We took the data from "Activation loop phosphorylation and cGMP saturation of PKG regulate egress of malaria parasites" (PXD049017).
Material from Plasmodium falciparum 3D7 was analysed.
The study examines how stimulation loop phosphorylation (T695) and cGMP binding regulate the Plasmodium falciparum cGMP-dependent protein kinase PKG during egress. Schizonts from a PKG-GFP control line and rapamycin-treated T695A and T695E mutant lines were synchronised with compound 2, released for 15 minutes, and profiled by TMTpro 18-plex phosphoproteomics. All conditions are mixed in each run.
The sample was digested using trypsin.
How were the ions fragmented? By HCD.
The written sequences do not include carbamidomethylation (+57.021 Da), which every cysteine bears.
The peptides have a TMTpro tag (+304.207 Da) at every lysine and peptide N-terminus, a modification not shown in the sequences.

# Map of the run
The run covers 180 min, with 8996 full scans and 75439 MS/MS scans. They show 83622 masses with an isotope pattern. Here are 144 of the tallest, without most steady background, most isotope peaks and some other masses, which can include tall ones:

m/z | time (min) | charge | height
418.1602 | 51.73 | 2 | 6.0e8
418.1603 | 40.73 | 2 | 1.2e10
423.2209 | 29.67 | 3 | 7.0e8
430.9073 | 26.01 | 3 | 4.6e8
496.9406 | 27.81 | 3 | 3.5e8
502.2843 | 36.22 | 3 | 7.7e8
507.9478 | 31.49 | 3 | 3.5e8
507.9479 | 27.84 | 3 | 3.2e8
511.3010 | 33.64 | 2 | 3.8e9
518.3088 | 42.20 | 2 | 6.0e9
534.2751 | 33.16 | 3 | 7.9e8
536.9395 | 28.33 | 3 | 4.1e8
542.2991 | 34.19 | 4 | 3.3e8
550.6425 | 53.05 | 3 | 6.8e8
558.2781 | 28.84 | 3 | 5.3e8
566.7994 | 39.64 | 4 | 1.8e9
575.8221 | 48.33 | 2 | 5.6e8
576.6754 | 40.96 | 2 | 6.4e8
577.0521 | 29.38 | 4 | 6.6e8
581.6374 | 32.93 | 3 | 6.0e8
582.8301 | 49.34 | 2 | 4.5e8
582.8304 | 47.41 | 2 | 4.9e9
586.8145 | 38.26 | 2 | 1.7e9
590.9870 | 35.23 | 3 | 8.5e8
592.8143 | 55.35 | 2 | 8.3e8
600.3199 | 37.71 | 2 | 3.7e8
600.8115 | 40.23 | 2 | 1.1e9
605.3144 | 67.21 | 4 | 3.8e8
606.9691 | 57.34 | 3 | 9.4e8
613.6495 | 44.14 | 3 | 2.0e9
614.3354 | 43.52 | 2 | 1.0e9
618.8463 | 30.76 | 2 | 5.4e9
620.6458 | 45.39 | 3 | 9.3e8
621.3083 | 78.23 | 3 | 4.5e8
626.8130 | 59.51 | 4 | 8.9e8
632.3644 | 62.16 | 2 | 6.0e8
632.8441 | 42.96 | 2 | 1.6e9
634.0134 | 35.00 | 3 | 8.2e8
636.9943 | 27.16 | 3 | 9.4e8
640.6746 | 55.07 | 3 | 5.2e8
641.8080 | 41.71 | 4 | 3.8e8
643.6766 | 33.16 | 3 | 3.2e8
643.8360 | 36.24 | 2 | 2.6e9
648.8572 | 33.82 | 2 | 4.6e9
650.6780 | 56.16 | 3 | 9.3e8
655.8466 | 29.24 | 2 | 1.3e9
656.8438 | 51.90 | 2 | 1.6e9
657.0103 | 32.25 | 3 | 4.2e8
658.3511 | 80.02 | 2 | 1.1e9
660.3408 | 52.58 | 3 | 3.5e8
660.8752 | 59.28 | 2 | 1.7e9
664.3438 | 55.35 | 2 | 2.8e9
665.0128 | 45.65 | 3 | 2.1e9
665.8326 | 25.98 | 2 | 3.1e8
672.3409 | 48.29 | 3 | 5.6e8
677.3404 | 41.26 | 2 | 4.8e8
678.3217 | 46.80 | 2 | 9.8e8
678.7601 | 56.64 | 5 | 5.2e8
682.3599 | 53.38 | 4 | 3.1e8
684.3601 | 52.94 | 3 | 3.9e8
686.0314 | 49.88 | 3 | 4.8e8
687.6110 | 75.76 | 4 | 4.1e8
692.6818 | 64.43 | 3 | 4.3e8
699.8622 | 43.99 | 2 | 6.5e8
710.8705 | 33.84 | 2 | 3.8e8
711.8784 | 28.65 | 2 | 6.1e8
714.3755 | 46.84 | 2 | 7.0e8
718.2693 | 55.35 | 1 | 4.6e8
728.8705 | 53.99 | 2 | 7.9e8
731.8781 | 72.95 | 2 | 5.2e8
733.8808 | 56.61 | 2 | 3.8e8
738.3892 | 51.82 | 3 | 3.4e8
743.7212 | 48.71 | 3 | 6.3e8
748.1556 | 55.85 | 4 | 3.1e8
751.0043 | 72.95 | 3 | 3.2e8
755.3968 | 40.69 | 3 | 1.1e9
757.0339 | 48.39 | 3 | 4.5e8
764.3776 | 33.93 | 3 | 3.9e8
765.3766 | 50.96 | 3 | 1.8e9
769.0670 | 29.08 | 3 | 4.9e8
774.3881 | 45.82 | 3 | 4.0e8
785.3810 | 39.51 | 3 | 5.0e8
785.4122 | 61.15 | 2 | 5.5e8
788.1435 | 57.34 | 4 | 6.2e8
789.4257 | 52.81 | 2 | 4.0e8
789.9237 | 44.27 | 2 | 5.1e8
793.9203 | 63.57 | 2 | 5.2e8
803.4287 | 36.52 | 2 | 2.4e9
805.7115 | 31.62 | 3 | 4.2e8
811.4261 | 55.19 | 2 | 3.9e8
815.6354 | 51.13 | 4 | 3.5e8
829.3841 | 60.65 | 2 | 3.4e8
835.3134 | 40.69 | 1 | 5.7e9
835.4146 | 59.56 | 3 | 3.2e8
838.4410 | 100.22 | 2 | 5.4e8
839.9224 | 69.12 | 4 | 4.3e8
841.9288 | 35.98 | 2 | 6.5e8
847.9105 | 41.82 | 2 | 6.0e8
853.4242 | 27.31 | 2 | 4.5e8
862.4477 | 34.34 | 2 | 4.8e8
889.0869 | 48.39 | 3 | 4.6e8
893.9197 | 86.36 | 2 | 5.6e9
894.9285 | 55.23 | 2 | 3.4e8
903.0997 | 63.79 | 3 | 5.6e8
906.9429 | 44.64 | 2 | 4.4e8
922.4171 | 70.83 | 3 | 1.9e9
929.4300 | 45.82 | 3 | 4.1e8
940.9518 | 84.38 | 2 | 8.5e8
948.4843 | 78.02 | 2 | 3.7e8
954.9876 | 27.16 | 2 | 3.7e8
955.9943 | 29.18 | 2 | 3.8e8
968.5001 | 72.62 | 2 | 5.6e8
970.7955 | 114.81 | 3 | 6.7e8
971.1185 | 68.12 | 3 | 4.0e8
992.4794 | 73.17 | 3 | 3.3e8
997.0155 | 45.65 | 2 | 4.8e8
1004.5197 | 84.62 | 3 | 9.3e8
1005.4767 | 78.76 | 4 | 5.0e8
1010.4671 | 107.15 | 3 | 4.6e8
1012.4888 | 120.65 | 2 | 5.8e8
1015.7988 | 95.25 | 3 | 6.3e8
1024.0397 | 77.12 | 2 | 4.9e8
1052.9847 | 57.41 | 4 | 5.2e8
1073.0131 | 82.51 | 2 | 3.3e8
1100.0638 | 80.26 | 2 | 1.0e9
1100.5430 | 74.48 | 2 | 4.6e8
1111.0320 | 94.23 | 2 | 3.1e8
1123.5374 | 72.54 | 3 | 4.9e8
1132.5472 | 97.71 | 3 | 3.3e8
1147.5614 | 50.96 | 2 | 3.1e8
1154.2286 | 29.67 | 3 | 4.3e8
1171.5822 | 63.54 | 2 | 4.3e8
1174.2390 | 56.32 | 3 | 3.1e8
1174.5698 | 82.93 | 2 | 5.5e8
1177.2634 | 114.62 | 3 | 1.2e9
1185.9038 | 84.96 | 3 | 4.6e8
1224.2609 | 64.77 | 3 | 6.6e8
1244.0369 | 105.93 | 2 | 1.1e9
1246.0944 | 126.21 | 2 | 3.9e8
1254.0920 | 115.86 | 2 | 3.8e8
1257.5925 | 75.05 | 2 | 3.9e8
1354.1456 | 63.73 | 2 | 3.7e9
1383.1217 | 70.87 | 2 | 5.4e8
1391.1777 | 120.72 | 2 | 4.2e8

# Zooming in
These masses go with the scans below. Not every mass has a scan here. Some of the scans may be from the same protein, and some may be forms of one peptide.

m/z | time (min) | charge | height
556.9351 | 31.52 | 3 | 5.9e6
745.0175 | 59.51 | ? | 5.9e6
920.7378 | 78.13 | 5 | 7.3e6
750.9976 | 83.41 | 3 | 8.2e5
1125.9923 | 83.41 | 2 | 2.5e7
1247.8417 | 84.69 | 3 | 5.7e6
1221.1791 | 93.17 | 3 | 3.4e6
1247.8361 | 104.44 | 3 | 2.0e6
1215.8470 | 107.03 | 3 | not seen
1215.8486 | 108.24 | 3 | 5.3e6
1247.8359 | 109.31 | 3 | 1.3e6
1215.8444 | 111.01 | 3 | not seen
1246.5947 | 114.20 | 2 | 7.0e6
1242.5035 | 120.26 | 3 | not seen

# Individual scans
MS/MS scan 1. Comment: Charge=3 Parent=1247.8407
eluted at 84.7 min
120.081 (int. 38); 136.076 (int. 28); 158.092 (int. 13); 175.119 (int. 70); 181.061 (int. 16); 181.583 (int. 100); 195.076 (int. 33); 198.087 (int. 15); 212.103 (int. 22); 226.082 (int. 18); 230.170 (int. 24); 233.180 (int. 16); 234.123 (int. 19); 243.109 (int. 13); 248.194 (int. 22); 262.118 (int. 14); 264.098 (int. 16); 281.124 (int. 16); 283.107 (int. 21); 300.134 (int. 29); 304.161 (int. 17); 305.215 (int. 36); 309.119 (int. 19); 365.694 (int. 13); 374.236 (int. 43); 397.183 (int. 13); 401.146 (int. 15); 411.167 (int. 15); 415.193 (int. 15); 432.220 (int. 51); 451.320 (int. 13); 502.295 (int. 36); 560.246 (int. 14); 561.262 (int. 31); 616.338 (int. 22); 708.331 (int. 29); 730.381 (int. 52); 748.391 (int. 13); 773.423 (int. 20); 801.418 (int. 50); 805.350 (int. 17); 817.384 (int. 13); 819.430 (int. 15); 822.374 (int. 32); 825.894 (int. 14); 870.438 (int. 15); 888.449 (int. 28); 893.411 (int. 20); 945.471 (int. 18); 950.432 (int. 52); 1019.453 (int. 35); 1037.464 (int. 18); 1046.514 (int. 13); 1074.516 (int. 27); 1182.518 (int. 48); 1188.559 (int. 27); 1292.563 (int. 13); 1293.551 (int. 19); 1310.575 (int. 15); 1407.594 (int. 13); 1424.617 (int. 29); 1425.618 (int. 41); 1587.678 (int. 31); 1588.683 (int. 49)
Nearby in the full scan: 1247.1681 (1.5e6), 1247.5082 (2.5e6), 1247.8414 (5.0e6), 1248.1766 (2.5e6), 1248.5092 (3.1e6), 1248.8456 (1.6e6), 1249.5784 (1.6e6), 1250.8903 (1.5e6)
Annotated peaks:
175.119,y1 +R
304.161,y2 +E
432.220,y3 +Q
561.262,y4 +E
708.331,y5 +F
822.374,y6 +N
893.411,y7 +A
950.432,y8 +G
158.092,y1-17
415.193,y3-17
805.350,y6-17
1019.453,y9-98
1182.518,y10-98
1310.575,y11-98
1424.617,y12-98
1587.678,y13-98
502.295,b2-98
616.338,b3-98
730.381,b4-98
801.418,b5-98
888.449,b6-98
945.471,b7-98
1074.516,b8-98
1188.559,b9-98
234.123,int(NF-28)
243.109,int(QN)
262.118,int(NF)
120.081,imm F
136.076,imm Y
305.215,whole tag
1425.618,y12-98 13C
1588.683,y13-98 13C
Likeliest peptide: S[+79.9663]QNNASGENFSQM[+15.9949]NFYNQYS[+79.9663]GANFEQER (very high, 99%)

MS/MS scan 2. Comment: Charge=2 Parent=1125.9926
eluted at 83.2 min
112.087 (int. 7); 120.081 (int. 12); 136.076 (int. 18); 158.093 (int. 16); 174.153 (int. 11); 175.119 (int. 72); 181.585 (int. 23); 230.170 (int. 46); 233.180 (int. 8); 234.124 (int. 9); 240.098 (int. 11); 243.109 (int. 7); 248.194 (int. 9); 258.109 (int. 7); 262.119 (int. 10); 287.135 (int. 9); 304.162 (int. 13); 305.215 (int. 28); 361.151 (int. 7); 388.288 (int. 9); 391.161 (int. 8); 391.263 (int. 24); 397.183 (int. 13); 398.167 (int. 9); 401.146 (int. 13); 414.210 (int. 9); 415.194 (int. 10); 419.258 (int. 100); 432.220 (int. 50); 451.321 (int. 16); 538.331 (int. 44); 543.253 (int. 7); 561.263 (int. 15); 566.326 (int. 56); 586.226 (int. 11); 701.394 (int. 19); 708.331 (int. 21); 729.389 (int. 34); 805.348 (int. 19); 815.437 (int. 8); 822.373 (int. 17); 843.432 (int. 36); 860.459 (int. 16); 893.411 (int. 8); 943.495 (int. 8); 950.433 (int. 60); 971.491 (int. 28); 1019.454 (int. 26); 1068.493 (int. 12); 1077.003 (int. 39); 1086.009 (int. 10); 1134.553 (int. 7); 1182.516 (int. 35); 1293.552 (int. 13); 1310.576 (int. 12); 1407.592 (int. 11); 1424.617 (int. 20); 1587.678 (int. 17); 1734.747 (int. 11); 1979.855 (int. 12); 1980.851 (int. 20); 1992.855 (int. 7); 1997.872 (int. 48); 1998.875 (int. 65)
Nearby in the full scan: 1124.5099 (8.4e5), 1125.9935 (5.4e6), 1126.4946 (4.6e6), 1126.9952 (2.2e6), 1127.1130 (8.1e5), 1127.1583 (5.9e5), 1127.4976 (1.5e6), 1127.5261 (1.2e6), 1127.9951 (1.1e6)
Compared with scan 1, this peptide measures about 1490.53 Da lighter. Recurring here: that scan's y1, y2, y3, y4, y5, y6, y7 and y8.
Annotated peaks:
175.119,y1 +R
304.162,y2 +E
432.220,y3 +Q
561.263,y4 +E
708.331,y5 +F
822.373,y6 +N
893.411,y7 +A
950.433,y8 +G
419.258,b1 +N
566.326,b2 +F
729.389,b3 +Y
843.432,b4 +N
971.491,b5 +Q
1134.553,b6 +Y
158.093,y1-17
287.135,y2-17
414.210,y3-18
415.194,y3-17
543.253,y4-18
805.348,y6-17
1019.454,y9-98
1182.516,y10-98
1310.576,y11-98
1424.617,y12-98
1587.678,y13-98
1734.747,y14-98
391.263,a1
538.331,a2
701.394,a3
815.437,a4
943.495,a5
1077.003,precursor-98^2+
234.124,int(NF-28)
240.098,int(EQ-18)
243.109,int(NQ)
258.109,int(EQ)
262.119,int(NF)
391.161,int(NFE)
112.087,imm R-17
120.081,imm F
136.076,imm Y
305.215,whole tag
Likeliest peptide: NFYNQYS[+79.9663]GANFEQER (very high, 99%)

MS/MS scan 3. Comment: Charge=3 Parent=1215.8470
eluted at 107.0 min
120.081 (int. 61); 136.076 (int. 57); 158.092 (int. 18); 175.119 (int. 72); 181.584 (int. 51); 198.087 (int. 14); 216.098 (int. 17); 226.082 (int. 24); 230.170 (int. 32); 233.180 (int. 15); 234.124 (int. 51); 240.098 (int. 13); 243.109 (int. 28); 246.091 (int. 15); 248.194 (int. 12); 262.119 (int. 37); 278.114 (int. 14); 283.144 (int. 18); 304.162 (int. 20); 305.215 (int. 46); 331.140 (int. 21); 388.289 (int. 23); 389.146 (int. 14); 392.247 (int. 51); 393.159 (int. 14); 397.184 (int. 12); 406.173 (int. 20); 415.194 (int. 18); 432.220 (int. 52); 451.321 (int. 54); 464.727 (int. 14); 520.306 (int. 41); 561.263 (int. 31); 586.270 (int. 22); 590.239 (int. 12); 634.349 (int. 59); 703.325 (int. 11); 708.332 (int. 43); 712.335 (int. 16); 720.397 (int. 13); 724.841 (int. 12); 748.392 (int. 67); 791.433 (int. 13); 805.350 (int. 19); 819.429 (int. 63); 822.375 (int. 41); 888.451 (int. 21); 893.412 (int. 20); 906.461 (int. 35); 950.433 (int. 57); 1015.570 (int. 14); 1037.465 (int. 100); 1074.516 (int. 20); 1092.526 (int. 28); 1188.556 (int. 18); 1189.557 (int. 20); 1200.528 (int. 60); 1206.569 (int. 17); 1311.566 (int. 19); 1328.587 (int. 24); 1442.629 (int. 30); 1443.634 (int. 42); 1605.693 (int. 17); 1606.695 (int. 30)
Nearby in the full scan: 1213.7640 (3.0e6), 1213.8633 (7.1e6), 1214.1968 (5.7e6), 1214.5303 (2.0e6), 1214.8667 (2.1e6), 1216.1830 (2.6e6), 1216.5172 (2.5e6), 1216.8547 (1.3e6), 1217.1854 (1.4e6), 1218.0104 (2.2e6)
Against scan 1, the neutral mass is about 95.98 Da lighter. Shared peaks include that scan's y1, y2, y3, y4, y5, y6, y7 and y8.
Annotated peaks:
175.119,y1 +R
304.162,y2 +E
432.220,y3 +Q
561.263,y4 +E
708.332,y5 +F
822.375,y6 +N
893.412,y7 +A
950.433,y8 +G
1037.465,y9 +S
1200.528,y10 +Y
1328.587,y11 +Q
1442.629,y12 +N
1605.693,y13 +Y
392.247,b1 +S
520.306,b2 +Q
634.349,b3 +N
748.392,b4 +N
819.429,b5 +A
906.461,b6 +S
1092.526,b8 +GE
1206.569,b9 +N
158.092,y1-17
415.194,y3-17
805.350,y6-17
1311.566,y11-17
888.451,b6-18
1074.516,b8-18
1188.556,b9-18
720.397,a4
791.433,a5
198.087,int(ASG-18)
216.098,int(ASG)
234.124,int(NF-28)
243.109,int(QN)
246.091,int(MN)
262.119,int(NF)
278.114,int(YN)
393.159,int(MNF)
406.173,int(YNQ)
120.081,imm F
136.076,imm Y
305.215,whole tag
1189.557,b9-18 13C
1443.634,y12 13C
1606.695,y13 13C
Likeliest peptide: SQNNASGENFS[+79.9663]QMNFYNQYSGANFEQER (very high, 98%)

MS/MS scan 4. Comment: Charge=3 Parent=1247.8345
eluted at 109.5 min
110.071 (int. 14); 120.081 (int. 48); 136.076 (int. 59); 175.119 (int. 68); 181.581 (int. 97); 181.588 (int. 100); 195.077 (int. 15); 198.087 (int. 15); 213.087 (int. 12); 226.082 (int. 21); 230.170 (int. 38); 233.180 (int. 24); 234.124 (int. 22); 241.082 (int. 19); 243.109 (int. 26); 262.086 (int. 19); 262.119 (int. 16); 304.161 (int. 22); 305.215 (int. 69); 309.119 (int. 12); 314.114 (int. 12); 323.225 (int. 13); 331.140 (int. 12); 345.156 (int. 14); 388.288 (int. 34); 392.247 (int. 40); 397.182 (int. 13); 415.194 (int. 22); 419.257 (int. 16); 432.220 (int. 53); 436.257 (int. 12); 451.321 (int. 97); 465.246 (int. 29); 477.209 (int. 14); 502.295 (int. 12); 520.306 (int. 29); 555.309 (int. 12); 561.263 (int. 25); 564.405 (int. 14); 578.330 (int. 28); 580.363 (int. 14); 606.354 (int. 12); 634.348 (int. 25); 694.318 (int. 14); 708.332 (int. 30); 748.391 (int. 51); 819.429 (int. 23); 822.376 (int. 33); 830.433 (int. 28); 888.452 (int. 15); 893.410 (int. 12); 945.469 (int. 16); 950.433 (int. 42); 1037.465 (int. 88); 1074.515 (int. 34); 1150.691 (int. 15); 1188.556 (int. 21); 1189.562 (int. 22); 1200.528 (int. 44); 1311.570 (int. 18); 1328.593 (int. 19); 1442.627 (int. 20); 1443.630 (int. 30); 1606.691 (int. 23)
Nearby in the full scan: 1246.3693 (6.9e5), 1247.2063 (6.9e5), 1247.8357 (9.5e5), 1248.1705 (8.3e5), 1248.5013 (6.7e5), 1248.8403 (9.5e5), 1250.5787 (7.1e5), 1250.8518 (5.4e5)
The same precursor as scan 1, but 25 min later. A modification may sit on another residue here, which would move the fragments between the two sites. Shared peaks include scan 1's y1, y2, y3, y4, y5, y6, y7 and y8.
Annotated peaks:
175.119,y1 +R
304.161,y2 +E
432.220,y3 +Q
561.263,y4 +E
708.332,y5 +F
822.376,y6 +N
893.410,y7 +A
950.433,y8 +G
1037.465,y9 +S
1200.528,y10 +Y
1328.593,y11 +Q
1442.627,y12 +N
392.247,b1 +S
520.306,b2 +Q
634.348,b3 +N
748.391,b4 +N
819.429,b5 +A
415.194,y3-17
1311.570,y11-17
502.295,b2-18
888.452,b6-98
945.469,b7-98
1074.515,b8-98
1188.556,b9-98
606.354,a3
234.124,int(NF-28)
243.109,int(QN)
262.086,int(M[+15.9949]N)
262.119,int(NF)
120.081,imm F
136.076,imm Y
305.215,whole tag
1189.562,b9-98 13C
1443.630,y12 13C
Likeliest peptide: SQNNAS[+79.9663]GENFS[+79.9663]QM[+15.9949]NFYNQYSGANFEQER (moderate, 75%) or SQNNAS[+79.9663]GENFSQM[+15.9949]NFY[+79.9663]NQYSGANFEQER (very low, 20%)
Too few site-determining ions to place the modification firmly.

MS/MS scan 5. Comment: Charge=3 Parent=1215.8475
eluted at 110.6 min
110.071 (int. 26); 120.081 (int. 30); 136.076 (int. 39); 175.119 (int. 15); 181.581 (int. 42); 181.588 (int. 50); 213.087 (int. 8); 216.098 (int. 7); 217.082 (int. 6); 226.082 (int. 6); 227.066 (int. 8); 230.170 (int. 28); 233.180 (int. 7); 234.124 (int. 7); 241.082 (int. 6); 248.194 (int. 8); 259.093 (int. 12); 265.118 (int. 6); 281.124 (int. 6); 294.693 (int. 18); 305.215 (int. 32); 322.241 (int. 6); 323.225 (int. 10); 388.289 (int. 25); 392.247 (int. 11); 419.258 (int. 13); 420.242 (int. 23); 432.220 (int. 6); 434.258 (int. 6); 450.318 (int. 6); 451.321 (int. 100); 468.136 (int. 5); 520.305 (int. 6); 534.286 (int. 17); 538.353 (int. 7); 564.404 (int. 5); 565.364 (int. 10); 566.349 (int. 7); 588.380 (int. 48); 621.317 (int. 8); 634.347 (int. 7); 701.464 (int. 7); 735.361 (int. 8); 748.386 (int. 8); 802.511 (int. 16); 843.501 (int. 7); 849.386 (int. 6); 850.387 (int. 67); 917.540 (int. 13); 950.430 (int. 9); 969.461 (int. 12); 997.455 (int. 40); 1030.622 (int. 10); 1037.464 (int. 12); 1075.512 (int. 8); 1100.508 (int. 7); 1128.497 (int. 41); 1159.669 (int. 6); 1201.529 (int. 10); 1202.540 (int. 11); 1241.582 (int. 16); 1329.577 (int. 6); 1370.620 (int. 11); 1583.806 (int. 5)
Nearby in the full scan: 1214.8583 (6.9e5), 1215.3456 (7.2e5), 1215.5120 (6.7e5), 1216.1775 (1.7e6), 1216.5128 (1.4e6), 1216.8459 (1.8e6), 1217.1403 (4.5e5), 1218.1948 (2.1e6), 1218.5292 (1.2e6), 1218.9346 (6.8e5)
Annotated peaks:
175.119,y1 +R
432.220,y3 +QE
950.430,y8
1037.464,y9 +S
392.247,b1 +S
520.305,b2 +Q
634.347,b3 +N
748.386,b4 +N
120.081,imm F
136.076,imm Y
305.215,whole tag
Likeliest peptide: SQNNAS[+79.9663]GENFSQMNFYNQYSGANFEQER (very low, 30%) or SQNNASGENFSQMNFY[+79.9663]NQYSGANFEQER (very low, 30%) or SQNNASGENFSQMNFYNQY[+79.9663]SGANFEQER (very low, 25%)
Too few site-determining ions to place the modification firmly.

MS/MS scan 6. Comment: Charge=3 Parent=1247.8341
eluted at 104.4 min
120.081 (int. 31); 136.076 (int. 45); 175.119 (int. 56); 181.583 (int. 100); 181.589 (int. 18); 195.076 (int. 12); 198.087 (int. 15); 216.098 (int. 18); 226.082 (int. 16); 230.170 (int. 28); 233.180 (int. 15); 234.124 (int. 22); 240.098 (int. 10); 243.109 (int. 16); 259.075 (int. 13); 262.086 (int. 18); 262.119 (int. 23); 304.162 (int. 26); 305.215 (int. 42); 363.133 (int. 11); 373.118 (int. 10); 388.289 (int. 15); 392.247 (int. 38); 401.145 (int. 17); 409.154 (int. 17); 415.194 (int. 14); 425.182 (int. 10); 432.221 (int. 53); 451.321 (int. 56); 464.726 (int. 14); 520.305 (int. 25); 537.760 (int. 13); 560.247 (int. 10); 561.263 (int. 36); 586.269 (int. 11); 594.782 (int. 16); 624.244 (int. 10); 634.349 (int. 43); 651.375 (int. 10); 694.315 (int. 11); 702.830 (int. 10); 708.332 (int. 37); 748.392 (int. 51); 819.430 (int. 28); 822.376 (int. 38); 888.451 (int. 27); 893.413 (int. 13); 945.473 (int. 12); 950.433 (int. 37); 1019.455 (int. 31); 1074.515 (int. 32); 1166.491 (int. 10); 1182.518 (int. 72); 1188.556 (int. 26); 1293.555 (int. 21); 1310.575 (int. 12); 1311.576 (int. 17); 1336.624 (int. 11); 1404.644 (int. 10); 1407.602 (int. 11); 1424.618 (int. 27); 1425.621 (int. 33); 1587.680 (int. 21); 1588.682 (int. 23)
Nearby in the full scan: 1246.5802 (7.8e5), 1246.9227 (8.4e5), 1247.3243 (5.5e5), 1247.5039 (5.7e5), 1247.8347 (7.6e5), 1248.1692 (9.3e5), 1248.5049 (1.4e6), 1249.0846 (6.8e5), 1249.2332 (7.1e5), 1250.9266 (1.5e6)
The same precursor as scan 1, but 20 min later. A modification may sit on another residue here, which would move the fragments between the two sites. The peaks in common include that scan's y1, y2, y3, y4, y5, y6, y7 and y8.
Annotated peaks:
175.119,y1 +R
304.162,y2 +E
432.221,y3 +Q
561.263,y4 +E
708.332,y5 +F
822.376,y6 +N
893.413,y7 +A
950.433,y8 +G
392.247,b1 +S
520.305,b2 +Q
634.349,b3 +N
748.392,b4 +N
819.430,b5 +A
415.194,y3-17
1019.455,y9-98
1182.518,y10-98
1310.575,y11-98
1424.618,y12-98
1587.680,y13-98
888.451,b6-98
945.473,b7-98
1074.515,b8-98
1188.556,b9-98
198.087,int(SQ-18)
216.098,int(SQ)
234.124,int(NF-28)
243.109,int(QN)
262.086,int(M[+15.9949]N)
262.119,int(NF)
363.133,int(SQM[+15.9949])
409.154,int(M[+15.9949]NF)
425.182,int(NFY)
120.081,imm F
136.076,imm Y
305.215,whole tag
1311.576,y11-98 13C
1425.621,y12-98 13C
1588.682,y13-98 13C
Likeliest peptide: SQNNAS[+79.9663]GENFSQM[+15.9949]NFYNQYS[+79.9663]GANFEQER (very high, 99%)

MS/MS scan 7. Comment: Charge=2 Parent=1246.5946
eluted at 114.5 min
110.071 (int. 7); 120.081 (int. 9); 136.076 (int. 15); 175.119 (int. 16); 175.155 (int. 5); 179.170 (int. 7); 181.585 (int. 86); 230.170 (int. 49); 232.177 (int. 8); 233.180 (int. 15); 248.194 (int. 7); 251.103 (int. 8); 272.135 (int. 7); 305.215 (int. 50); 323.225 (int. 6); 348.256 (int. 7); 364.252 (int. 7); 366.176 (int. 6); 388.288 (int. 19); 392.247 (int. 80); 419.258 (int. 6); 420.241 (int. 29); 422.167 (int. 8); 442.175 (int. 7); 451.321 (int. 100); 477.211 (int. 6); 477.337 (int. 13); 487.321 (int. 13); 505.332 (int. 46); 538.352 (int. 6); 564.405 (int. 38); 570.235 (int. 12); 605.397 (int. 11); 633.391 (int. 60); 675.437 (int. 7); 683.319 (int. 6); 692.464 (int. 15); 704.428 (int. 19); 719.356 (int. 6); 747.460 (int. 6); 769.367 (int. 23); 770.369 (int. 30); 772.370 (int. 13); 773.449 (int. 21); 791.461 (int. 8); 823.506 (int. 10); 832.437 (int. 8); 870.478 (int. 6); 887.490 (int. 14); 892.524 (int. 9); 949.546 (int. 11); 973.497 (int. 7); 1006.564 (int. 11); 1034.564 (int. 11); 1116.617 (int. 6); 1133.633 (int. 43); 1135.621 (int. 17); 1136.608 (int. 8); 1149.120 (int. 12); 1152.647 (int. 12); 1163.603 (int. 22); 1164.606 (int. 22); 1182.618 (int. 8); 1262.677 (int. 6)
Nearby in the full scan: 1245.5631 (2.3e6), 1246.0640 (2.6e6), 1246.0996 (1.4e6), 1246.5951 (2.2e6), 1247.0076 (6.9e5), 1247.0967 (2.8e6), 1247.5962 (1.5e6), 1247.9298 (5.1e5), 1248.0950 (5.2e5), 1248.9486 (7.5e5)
Annotated peaks:
451.321,y1 +K
564.405,y2 +L
692.464,y3 +Q
823.506,y4 +M
392.247,b1 +S
505.332,b2 +I
633.391,b3 +Q
704.428,b4 +A
675.437,y3-17
892.524,y5-98
949.546,y6-98
1133.633,y8-98
1262.677,y9-98
487.321,b2-18
773.449,b5-98
887.490,b6-98
1034.564,b7-98
1163.603,b8-98
364.252,a1
477.337,a2
605.397,a3
120.081,imm F
305.215,whole tag
1164.606,b8-98 13C
Likeliest peptide: SIQAS[+79.9663]NFEPSGS[+79.9663]MQLK (high, 95%) or SIQAS[+79.9663]NFEPS[+79.9663]GSMQLK (very low, 5%)
Too few site-determining ions to place the modification firmly.

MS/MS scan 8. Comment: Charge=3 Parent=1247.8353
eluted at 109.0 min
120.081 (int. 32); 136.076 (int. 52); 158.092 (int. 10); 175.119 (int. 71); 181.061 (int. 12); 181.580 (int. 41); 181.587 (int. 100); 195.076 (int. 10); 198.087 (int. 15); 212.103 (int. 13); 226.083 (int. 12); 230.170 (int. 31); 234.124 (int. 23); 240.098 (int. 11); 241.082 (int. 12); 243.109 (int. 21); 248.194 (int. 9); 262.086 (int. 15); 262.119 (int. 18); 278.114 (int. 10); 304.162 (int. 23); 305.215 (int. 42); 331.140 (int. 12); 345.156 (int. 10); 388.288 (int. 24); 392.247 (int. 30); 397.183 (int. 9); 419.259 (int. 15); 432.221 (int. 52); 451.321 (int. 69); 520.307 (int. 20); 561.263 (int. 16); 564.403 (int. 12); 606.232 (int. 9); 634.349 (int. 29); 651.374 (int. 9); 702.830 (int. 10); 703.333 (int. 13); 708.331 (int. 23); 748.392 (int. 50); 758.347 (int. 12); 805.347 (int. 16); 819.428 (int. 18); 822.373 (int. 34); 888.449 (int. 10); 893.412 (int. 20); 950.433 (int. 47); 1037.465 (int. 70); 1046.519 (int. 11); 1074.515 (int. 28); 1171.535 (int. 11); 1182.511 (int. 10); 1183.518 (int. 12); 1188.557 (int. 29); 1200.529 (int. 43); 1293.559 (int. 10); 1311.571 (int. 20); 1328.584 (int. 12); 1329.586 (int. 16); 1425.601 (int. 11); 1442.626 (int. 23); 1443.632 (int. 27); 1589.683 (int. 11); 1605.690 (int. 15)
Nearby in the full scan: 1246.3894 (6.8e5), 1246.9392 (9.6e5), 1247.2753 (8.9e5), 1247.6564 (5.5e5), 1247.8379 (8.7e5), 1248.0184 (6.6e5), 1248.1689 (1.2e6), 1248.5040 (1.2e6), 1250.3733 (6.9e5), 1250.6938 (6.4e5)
The same precursor as scan 6, but 5 min later. A modification may sit on another residue here, which would move the fragments between the two sites. Shared peaks include that scan's y1, y2, y3, y4, y5, y6, y7 and y8.
Annotated peaks:
175.119,y1 +R
304.162,y2 +E
432.221,y3 +Q
561.263,y4 +E
708.331,y5 +F
822.373,y6 +N
893.412,y7 +A
950.433,y8 +G
1037.465,y9 +S
1200.529,y10 +Y
1328.584,y11 +Q
1442.626,y12 +N
1605.690,y13 +Y
392.247,b1 +S
520.307,b2 +Q
634.349,b3 +N
748.392,b4 +N
819.428,b5 +A
158.092,y1-17
805.347,y6-17
1182.511,y10-18
1311.571,y11-17
1425.601,y12-17
888.449,b6-98
1074.515,b8-98
1188.557,b9-98
234.124,int(NF-28)
243.109,int(QN)
262.086,int(M[+15.9949]N)
262.119,int(NF)
278.114,int(YN)
120.081,imm F
136.076,imm Y
305.215,whole tag
1183.518,y10-18 13C
1329.586,y11 13C
1443.632,y12 13C
Likeliest peptide: SQNNAS[+79.9663]GENFS[+79.9663]QM[+15.9949]NFYNQYSGANFEQER (very high, 98%)

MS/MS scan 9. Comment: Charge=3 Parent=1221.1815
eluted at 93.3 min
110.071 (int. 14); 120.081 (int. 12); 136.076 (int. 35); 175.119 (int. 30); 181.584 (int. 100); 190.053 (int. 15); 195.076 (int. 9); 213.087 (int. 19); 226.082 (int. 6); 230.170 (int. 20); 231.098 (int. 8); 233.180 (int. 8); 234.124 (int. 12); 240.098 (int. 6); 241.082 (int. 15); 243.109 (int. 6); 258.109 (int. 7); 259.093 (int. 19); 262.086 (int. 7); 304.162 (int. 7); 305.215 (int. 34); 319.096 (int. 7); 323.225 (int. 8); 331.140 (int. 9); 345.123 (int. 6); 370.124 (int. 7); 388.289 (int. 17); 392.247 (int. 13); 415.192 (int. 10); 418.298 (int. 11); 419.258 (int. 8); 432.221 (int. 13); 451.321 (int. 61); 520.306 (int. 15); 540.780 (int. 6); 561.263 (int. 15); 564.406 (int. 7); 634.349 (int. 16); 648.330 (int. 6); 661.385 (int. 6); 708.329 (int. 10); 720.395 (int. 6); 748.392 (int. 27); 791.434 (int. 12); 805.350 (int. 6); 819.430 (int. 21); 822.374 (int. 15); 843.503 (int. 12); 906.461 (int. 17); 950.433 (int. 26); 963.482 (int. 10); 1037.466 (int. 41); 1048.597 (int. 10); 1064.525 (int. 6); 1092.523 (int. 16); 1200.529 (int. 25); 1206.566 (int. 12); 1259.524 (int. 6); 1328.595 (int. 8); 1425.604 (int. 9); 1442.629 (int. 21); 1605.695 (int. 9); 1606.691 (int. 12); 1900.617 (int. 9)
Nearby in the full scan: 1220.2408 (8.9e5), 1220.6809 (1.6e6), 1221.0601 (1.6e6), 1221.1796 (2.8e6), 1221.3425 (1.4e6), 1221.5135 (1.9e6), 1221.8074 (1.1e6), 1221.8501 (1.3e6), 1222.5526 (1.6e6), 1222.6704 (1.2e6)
Compared with scan 6, the neutral mass is about 79.96 Da lighter. Shared peaks include scan 6's b5, y1, y2, y3, y4, y5, y6 and y8.
Annotated peaks:
175.119,y1 +R
304.162,y2 +E
432.221,y3 +Q
561.263,y4 +E
708.329,y5 +F
822.374,y6 +N
950.433,y8 +GA
1037.466,y9 +S
1200.529,y10 +Y
1328.595,y11 +Q
1442.629,y12 +N
1605.695,y13 +Y
392.247,b1 +S
520.306,b2 +Q
634.349,b3 +N
748.392,b4 +N
819.430,b5 +A
906.461,b6 +S
963.482,b7 +G
1092.523,b8 +E
1206.566,b9 +N
415.192,y3-17
805.350,y6-17
1425.604,y12-17
720.395,a4
791.434,a5
1064.525,a8
240.098,int(EQ-18)
243.109,int(QN)
258.109,int(EQ)
262.086,int(M[+15.9949]N)
120.081,imm F
136.076,imm Y
305.215,whole tag
1606.691,y13 13C
Likeliest peptide: SQNNASGENFS[+79.9663]QM[+15.9949]NFYNQYSGANFEQER (very high, 99%)

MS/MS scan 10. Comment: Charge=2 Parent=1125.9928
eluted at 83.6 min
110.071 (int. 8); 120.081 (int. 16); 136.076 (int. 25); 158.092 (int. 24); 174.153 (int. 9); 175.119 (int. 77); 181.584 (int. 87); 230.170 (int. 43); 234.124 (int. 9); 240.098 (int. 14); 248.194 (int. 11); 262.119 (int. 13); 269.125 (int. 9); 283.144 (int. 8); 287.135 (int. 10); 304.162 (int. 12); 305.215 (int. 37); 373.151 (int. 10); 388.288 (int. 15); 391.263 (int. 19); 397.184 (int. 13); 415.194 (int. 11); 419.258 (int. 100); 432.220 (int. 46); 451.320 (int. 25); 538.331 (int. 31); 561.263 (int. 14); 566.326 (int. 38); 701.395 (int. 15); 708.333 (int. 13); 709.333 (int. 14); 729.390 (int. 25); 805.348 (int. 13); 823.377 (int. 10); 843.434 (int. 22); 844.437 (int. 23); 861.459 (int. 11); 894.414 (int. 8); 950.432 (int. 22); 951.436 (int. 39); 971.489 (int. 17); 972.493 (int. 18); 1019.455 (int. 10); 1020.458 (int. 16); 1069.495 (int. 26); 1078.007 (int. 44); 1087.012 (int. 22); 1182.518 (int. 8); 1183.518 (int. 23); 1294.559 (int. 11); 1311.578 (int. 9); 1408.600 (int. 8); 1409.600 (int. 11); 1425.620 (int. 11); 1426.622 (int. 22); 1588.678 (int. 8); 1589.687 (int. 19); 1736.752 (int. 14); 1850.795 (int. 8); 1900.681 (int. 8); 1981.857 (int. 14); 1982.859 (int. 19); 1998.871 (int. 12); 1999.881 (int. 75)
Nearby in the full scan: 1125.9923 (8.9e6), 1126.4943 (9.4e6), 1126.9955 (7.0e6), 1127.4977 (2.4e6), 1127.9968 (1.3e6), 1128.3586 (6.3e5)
Same precursor as scan 2 and at about the same time. Shared peaks include scan 2's b4, b5, y1, y2, y3, y4, y5 and y8.
Annotated peaks:
175.119,y1 +R
304.162,y2 +E
432.220,y3 +Q
561.263,y4 +E
708.333,y5 +F
950.432,y8 +GAN
419.258,b1 +N
566.326,b2 +F
729.390,b3 +Y
843.434,b4 +N
971.489,b5 +Q
158.092,y1-17
287.135,y2-17
415.194,y3-17
805.348,y6-17
1019.455,y9-98
1182.518,y10-98
391.263,a1
538.331,a2
701.395,a3
234.124,int(NF-28)
262.119,int(NF)
120.081,imm F
136.076,imm Y
305.215,whole tag
844.437,b4 13C
972.493,b5 13C
Likeliest peptide: NFYNQYS[+79.9663]GANFEQER (very high, 99%)

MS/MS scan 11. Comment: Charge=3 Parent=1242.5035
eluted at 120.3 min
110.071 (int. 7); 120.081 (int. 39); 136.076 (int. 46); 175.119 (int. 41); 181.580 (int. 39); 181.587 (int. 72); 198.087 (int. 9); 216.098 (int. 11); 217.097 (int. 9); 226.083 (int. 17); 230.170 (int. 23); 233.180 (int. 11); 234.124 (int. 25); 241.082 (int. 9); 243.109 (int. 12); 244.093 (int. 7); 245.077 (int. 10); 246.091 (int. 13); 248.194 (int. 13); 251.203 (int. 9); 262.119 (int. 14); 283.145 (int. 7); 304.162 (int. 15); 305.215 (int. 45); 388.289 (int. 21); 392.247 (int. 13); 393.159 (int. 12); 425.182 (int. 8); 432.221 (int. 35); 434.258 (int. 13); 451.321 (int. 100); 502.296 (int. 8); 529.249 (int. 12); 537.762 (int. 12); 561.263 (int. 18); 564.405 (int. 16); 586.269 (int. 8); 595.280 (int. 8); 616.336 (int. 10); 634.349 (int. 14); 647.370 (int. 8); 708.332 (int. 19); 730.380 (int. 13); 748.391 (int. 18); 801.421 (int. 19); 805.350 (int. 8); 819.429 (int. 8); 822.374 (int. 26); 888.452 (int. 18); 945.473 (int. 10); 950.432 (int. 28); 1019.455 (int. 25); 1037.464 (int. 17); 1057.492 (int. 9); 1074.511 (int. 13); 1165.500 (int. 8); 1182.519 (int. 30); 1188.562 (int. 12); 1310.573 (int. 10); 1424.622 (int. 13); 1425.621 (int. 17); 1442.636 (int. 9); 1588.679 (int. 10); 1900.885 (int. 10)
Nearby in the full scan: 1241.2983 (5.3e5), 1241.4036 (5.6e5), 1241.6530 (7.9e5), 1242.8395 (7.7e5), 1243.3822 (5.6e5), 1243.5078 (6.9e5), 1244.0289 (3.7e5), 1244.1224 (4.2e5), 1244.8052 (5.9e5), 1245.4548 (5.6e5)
Relative to scan 3, this peptide measures about 79.97 Da heavier. Recurring here: scan 3's b5, y1, y2, y3, y4, y5, y6 and y8.
Annotated peaks:
175.119,y1 +R
304.162,y2 +E
432.221,y3 +Q
561.263,y4 +E
708.332,y5 +F
822.374,y6 +N
950.432,y8 +GA
392.247,b1 +S
634.349,b3 +QN
748.391,b4 +N
819.429,b5 +A
805.350,y6-17
1019.455,y9-98
1182.519,y10-98
1310.573,y11-98
1424.622,y12-98
502.296,b2-18
616.336,b3-18
730.380,b4-18
801.421,b5-18
888.452,b6-98
945.473,b7-98
1074.511,b8-98
1188.562,b9-98
198.087,int(SQ-18)
216.098,int(SQ)
226.083,int(EN-18)
234.124,int(NF-28)
243.109,int(QN)
244.093,int(EN)
246.091,int(MN)
262.119,int(NF)
393.159,int(MNF)
425.182,int(NFY)
120.081,imm F
136.076,imm Y
305.215,whole tag
1425.621,y12-98 13C
Likeliest peptide: SQNNAS[+79.9663]GENFSQMNFYNQYS[+79.9663]GANFEQER (moderate, 80%) or SQNNAS[+79.9663]GENFS[+79.9663]QMNFYNQYSGANFEQER (very low, 15%)
Too few site-determining ions to place the modification firmly.

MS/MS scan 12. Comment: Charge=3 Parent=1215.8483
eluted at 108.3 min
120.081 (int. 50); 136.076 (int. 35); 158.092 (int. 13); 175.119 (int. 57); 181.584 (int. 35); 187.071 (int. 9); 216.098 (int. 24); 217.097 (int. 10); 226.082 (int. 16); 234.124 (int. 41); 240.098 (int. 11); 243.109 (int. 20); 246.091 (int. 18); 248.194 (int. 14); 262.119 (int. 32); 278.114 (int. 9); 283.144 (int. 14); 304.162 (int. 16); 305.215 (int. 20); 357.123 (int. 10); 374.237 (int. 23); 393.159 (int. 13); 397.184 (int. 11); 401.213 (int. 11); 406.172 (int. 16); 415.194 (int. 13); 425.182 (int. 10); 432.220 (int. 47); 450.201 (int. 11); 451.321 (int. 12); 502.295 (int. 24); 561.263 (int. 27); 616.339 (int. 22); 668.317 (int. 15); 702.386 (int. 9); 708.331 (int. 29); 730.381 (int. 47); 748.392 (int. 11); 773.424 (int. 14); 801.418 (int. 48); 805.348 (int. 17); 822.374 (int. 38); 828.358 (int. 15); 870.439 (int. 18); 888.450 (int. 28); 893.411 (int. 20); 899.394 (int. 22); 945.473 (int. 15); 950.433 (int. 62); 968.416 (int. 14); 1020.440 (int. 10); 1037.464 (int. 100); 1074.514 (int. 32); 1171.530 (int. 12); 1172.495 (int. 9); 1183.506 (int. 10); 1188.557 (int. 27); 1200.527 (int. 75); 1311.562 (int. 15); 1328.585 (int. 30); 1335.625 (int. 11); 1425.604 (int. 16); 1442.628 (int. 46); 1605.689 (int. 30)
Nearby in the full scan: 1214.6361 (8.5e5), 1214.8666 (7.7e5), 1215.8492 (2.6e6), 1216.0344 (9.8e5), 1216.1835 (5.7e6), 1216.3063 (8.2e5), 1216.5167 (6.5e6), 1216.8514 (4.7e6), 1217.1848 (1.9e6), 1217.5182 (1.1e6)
The same precursor as scan 3. A modification may sit on another residue here, which would move the fragments between the two sites. Shared peaks include scan 3's y6, y7, y8, y9, y10, y11, y12 and y13.
Annotated peaks:
175.119,y1 +R
304.162,y2 +E
432.220,y3 +Q
561.263,y4 +E
708.331,y5 +F
822.374,y6 +N
893.411,y7 +A
950.433,y8 +G
1037.464,y9 +S
1200.527,y10 +Y
1328.585,y11 +Q
1442.628,y12 +N
1605.689,y13 +Y
828.358,b4
899.394,b5 +A
1172.495,b8 +SGE
158.092,y1-17
415.194,y3-17
805.348,y6-17
1020.440,y9-17
1183.506,y10-17
1311.562,y11-17
1425.604,y12-17
502.295,b2-98
616.339,b3-98
730.381,b4-98
801.418,b5-98
888.450,b6-98
968.416,b6-18
945.473,b7-98
1074.514,b8-98
1188.557,b9-98
1335.625,b10-98
187.071,int(GE)
216.098,int(SQ)
234.124,int(NF-28)
243.109,int(QN)
246.091,int(MN)
262.119,int(NF)
278.114,int(YN)
393.159,int(MNF)
406.172,int(YNQ)
425.182,int(NFY)
120.081,imm F
136.076,imm Y
305.215,whole tag
Likeliest peptide: S[+79.9663]QNNASGENFSQMNFYNQYSGANFEQER (very high, 99%)

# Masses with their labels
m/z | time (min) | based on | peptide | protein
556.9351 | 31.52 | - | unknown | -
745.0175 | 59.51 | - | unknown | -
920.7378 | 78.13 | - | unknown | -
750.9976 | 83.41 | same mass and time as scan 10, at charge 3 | NFYNQYS[+79.9663]GANFEQER | Inner membrane complex protein 1c, putative (Q8IK01)
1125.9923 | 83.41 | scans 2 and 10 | NFYNQYS[+79.9663]GANFEQER | Inner membrane complex protein 1c, putative (Q8IK01)
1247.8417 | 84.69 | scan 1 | S[+79.9663]QNNASGENFSQM[+15.9949]NFYNQYS[+79.9663]GANFEQER | Inner membrane complex protein 1c, putative (Q8IK01)
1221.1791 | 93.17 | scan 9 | SQNNASGENFS[+79.9663]QM[+15.9949]NFYNQYSGANFEQER | Inner membrane complex protein 1c, putative (Q8IK01)
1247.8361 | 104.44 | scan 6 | SQNNAS[+79.9663]GENFSQM[+15.9949]NFYNQYS[+79.9663]GANFEQER | Inner membrane complex protein 1c, putative (Q8IK01)
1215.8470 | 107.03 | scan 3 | SQNNASGENFS[+79.9663]QMNFYNQYSGANFEQER | Inner membrane complex protein 1c, putative (Q8IK01)
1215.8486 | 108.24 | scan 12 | S[+79.9663]QNNASGENFSQMNFYNQYSGANFEQER | Inner membrane complex protein 1c, putative (Q8IK01)
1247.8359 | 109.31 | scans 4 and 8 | SQNNAS[+79.9663]GENFS[+79.9663]QM[+15.9949]NFYNQYSGANFEQER | Inner membrane complex protein 1c, putative (Q8IK01)
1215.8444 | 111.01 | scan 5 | SQNNAS[+79.9663]GENFSQMNFYNQYSGANFEQER (site uncertain) | Inner membrane complex protein 1c, putative (Q8IK01)
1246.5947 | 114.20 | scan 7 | SIQAS[+79.9663]NFEPSGS[+79.9663]MQLK (site uncertain) | Inner membrane complex protein 1c, putative (Q8IK01)
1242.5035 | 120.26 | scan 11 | SQNNAS[+79.9663]GENFSQMNFYNQYS[+79.9663]GANFEQER (site uncertain) | Inner membrane complex protein 1c, putative (Q8IK01)

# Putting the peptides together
- Scans 1, 2, 3, 4, 5, 6, 7, 8, 9, 10, 11 and 12: 3 peptides of Inner membrane complex protein 1c, putative (PF3D7_1003600, Q8IK01). These scans cover residues 220-263 of its 281 residues.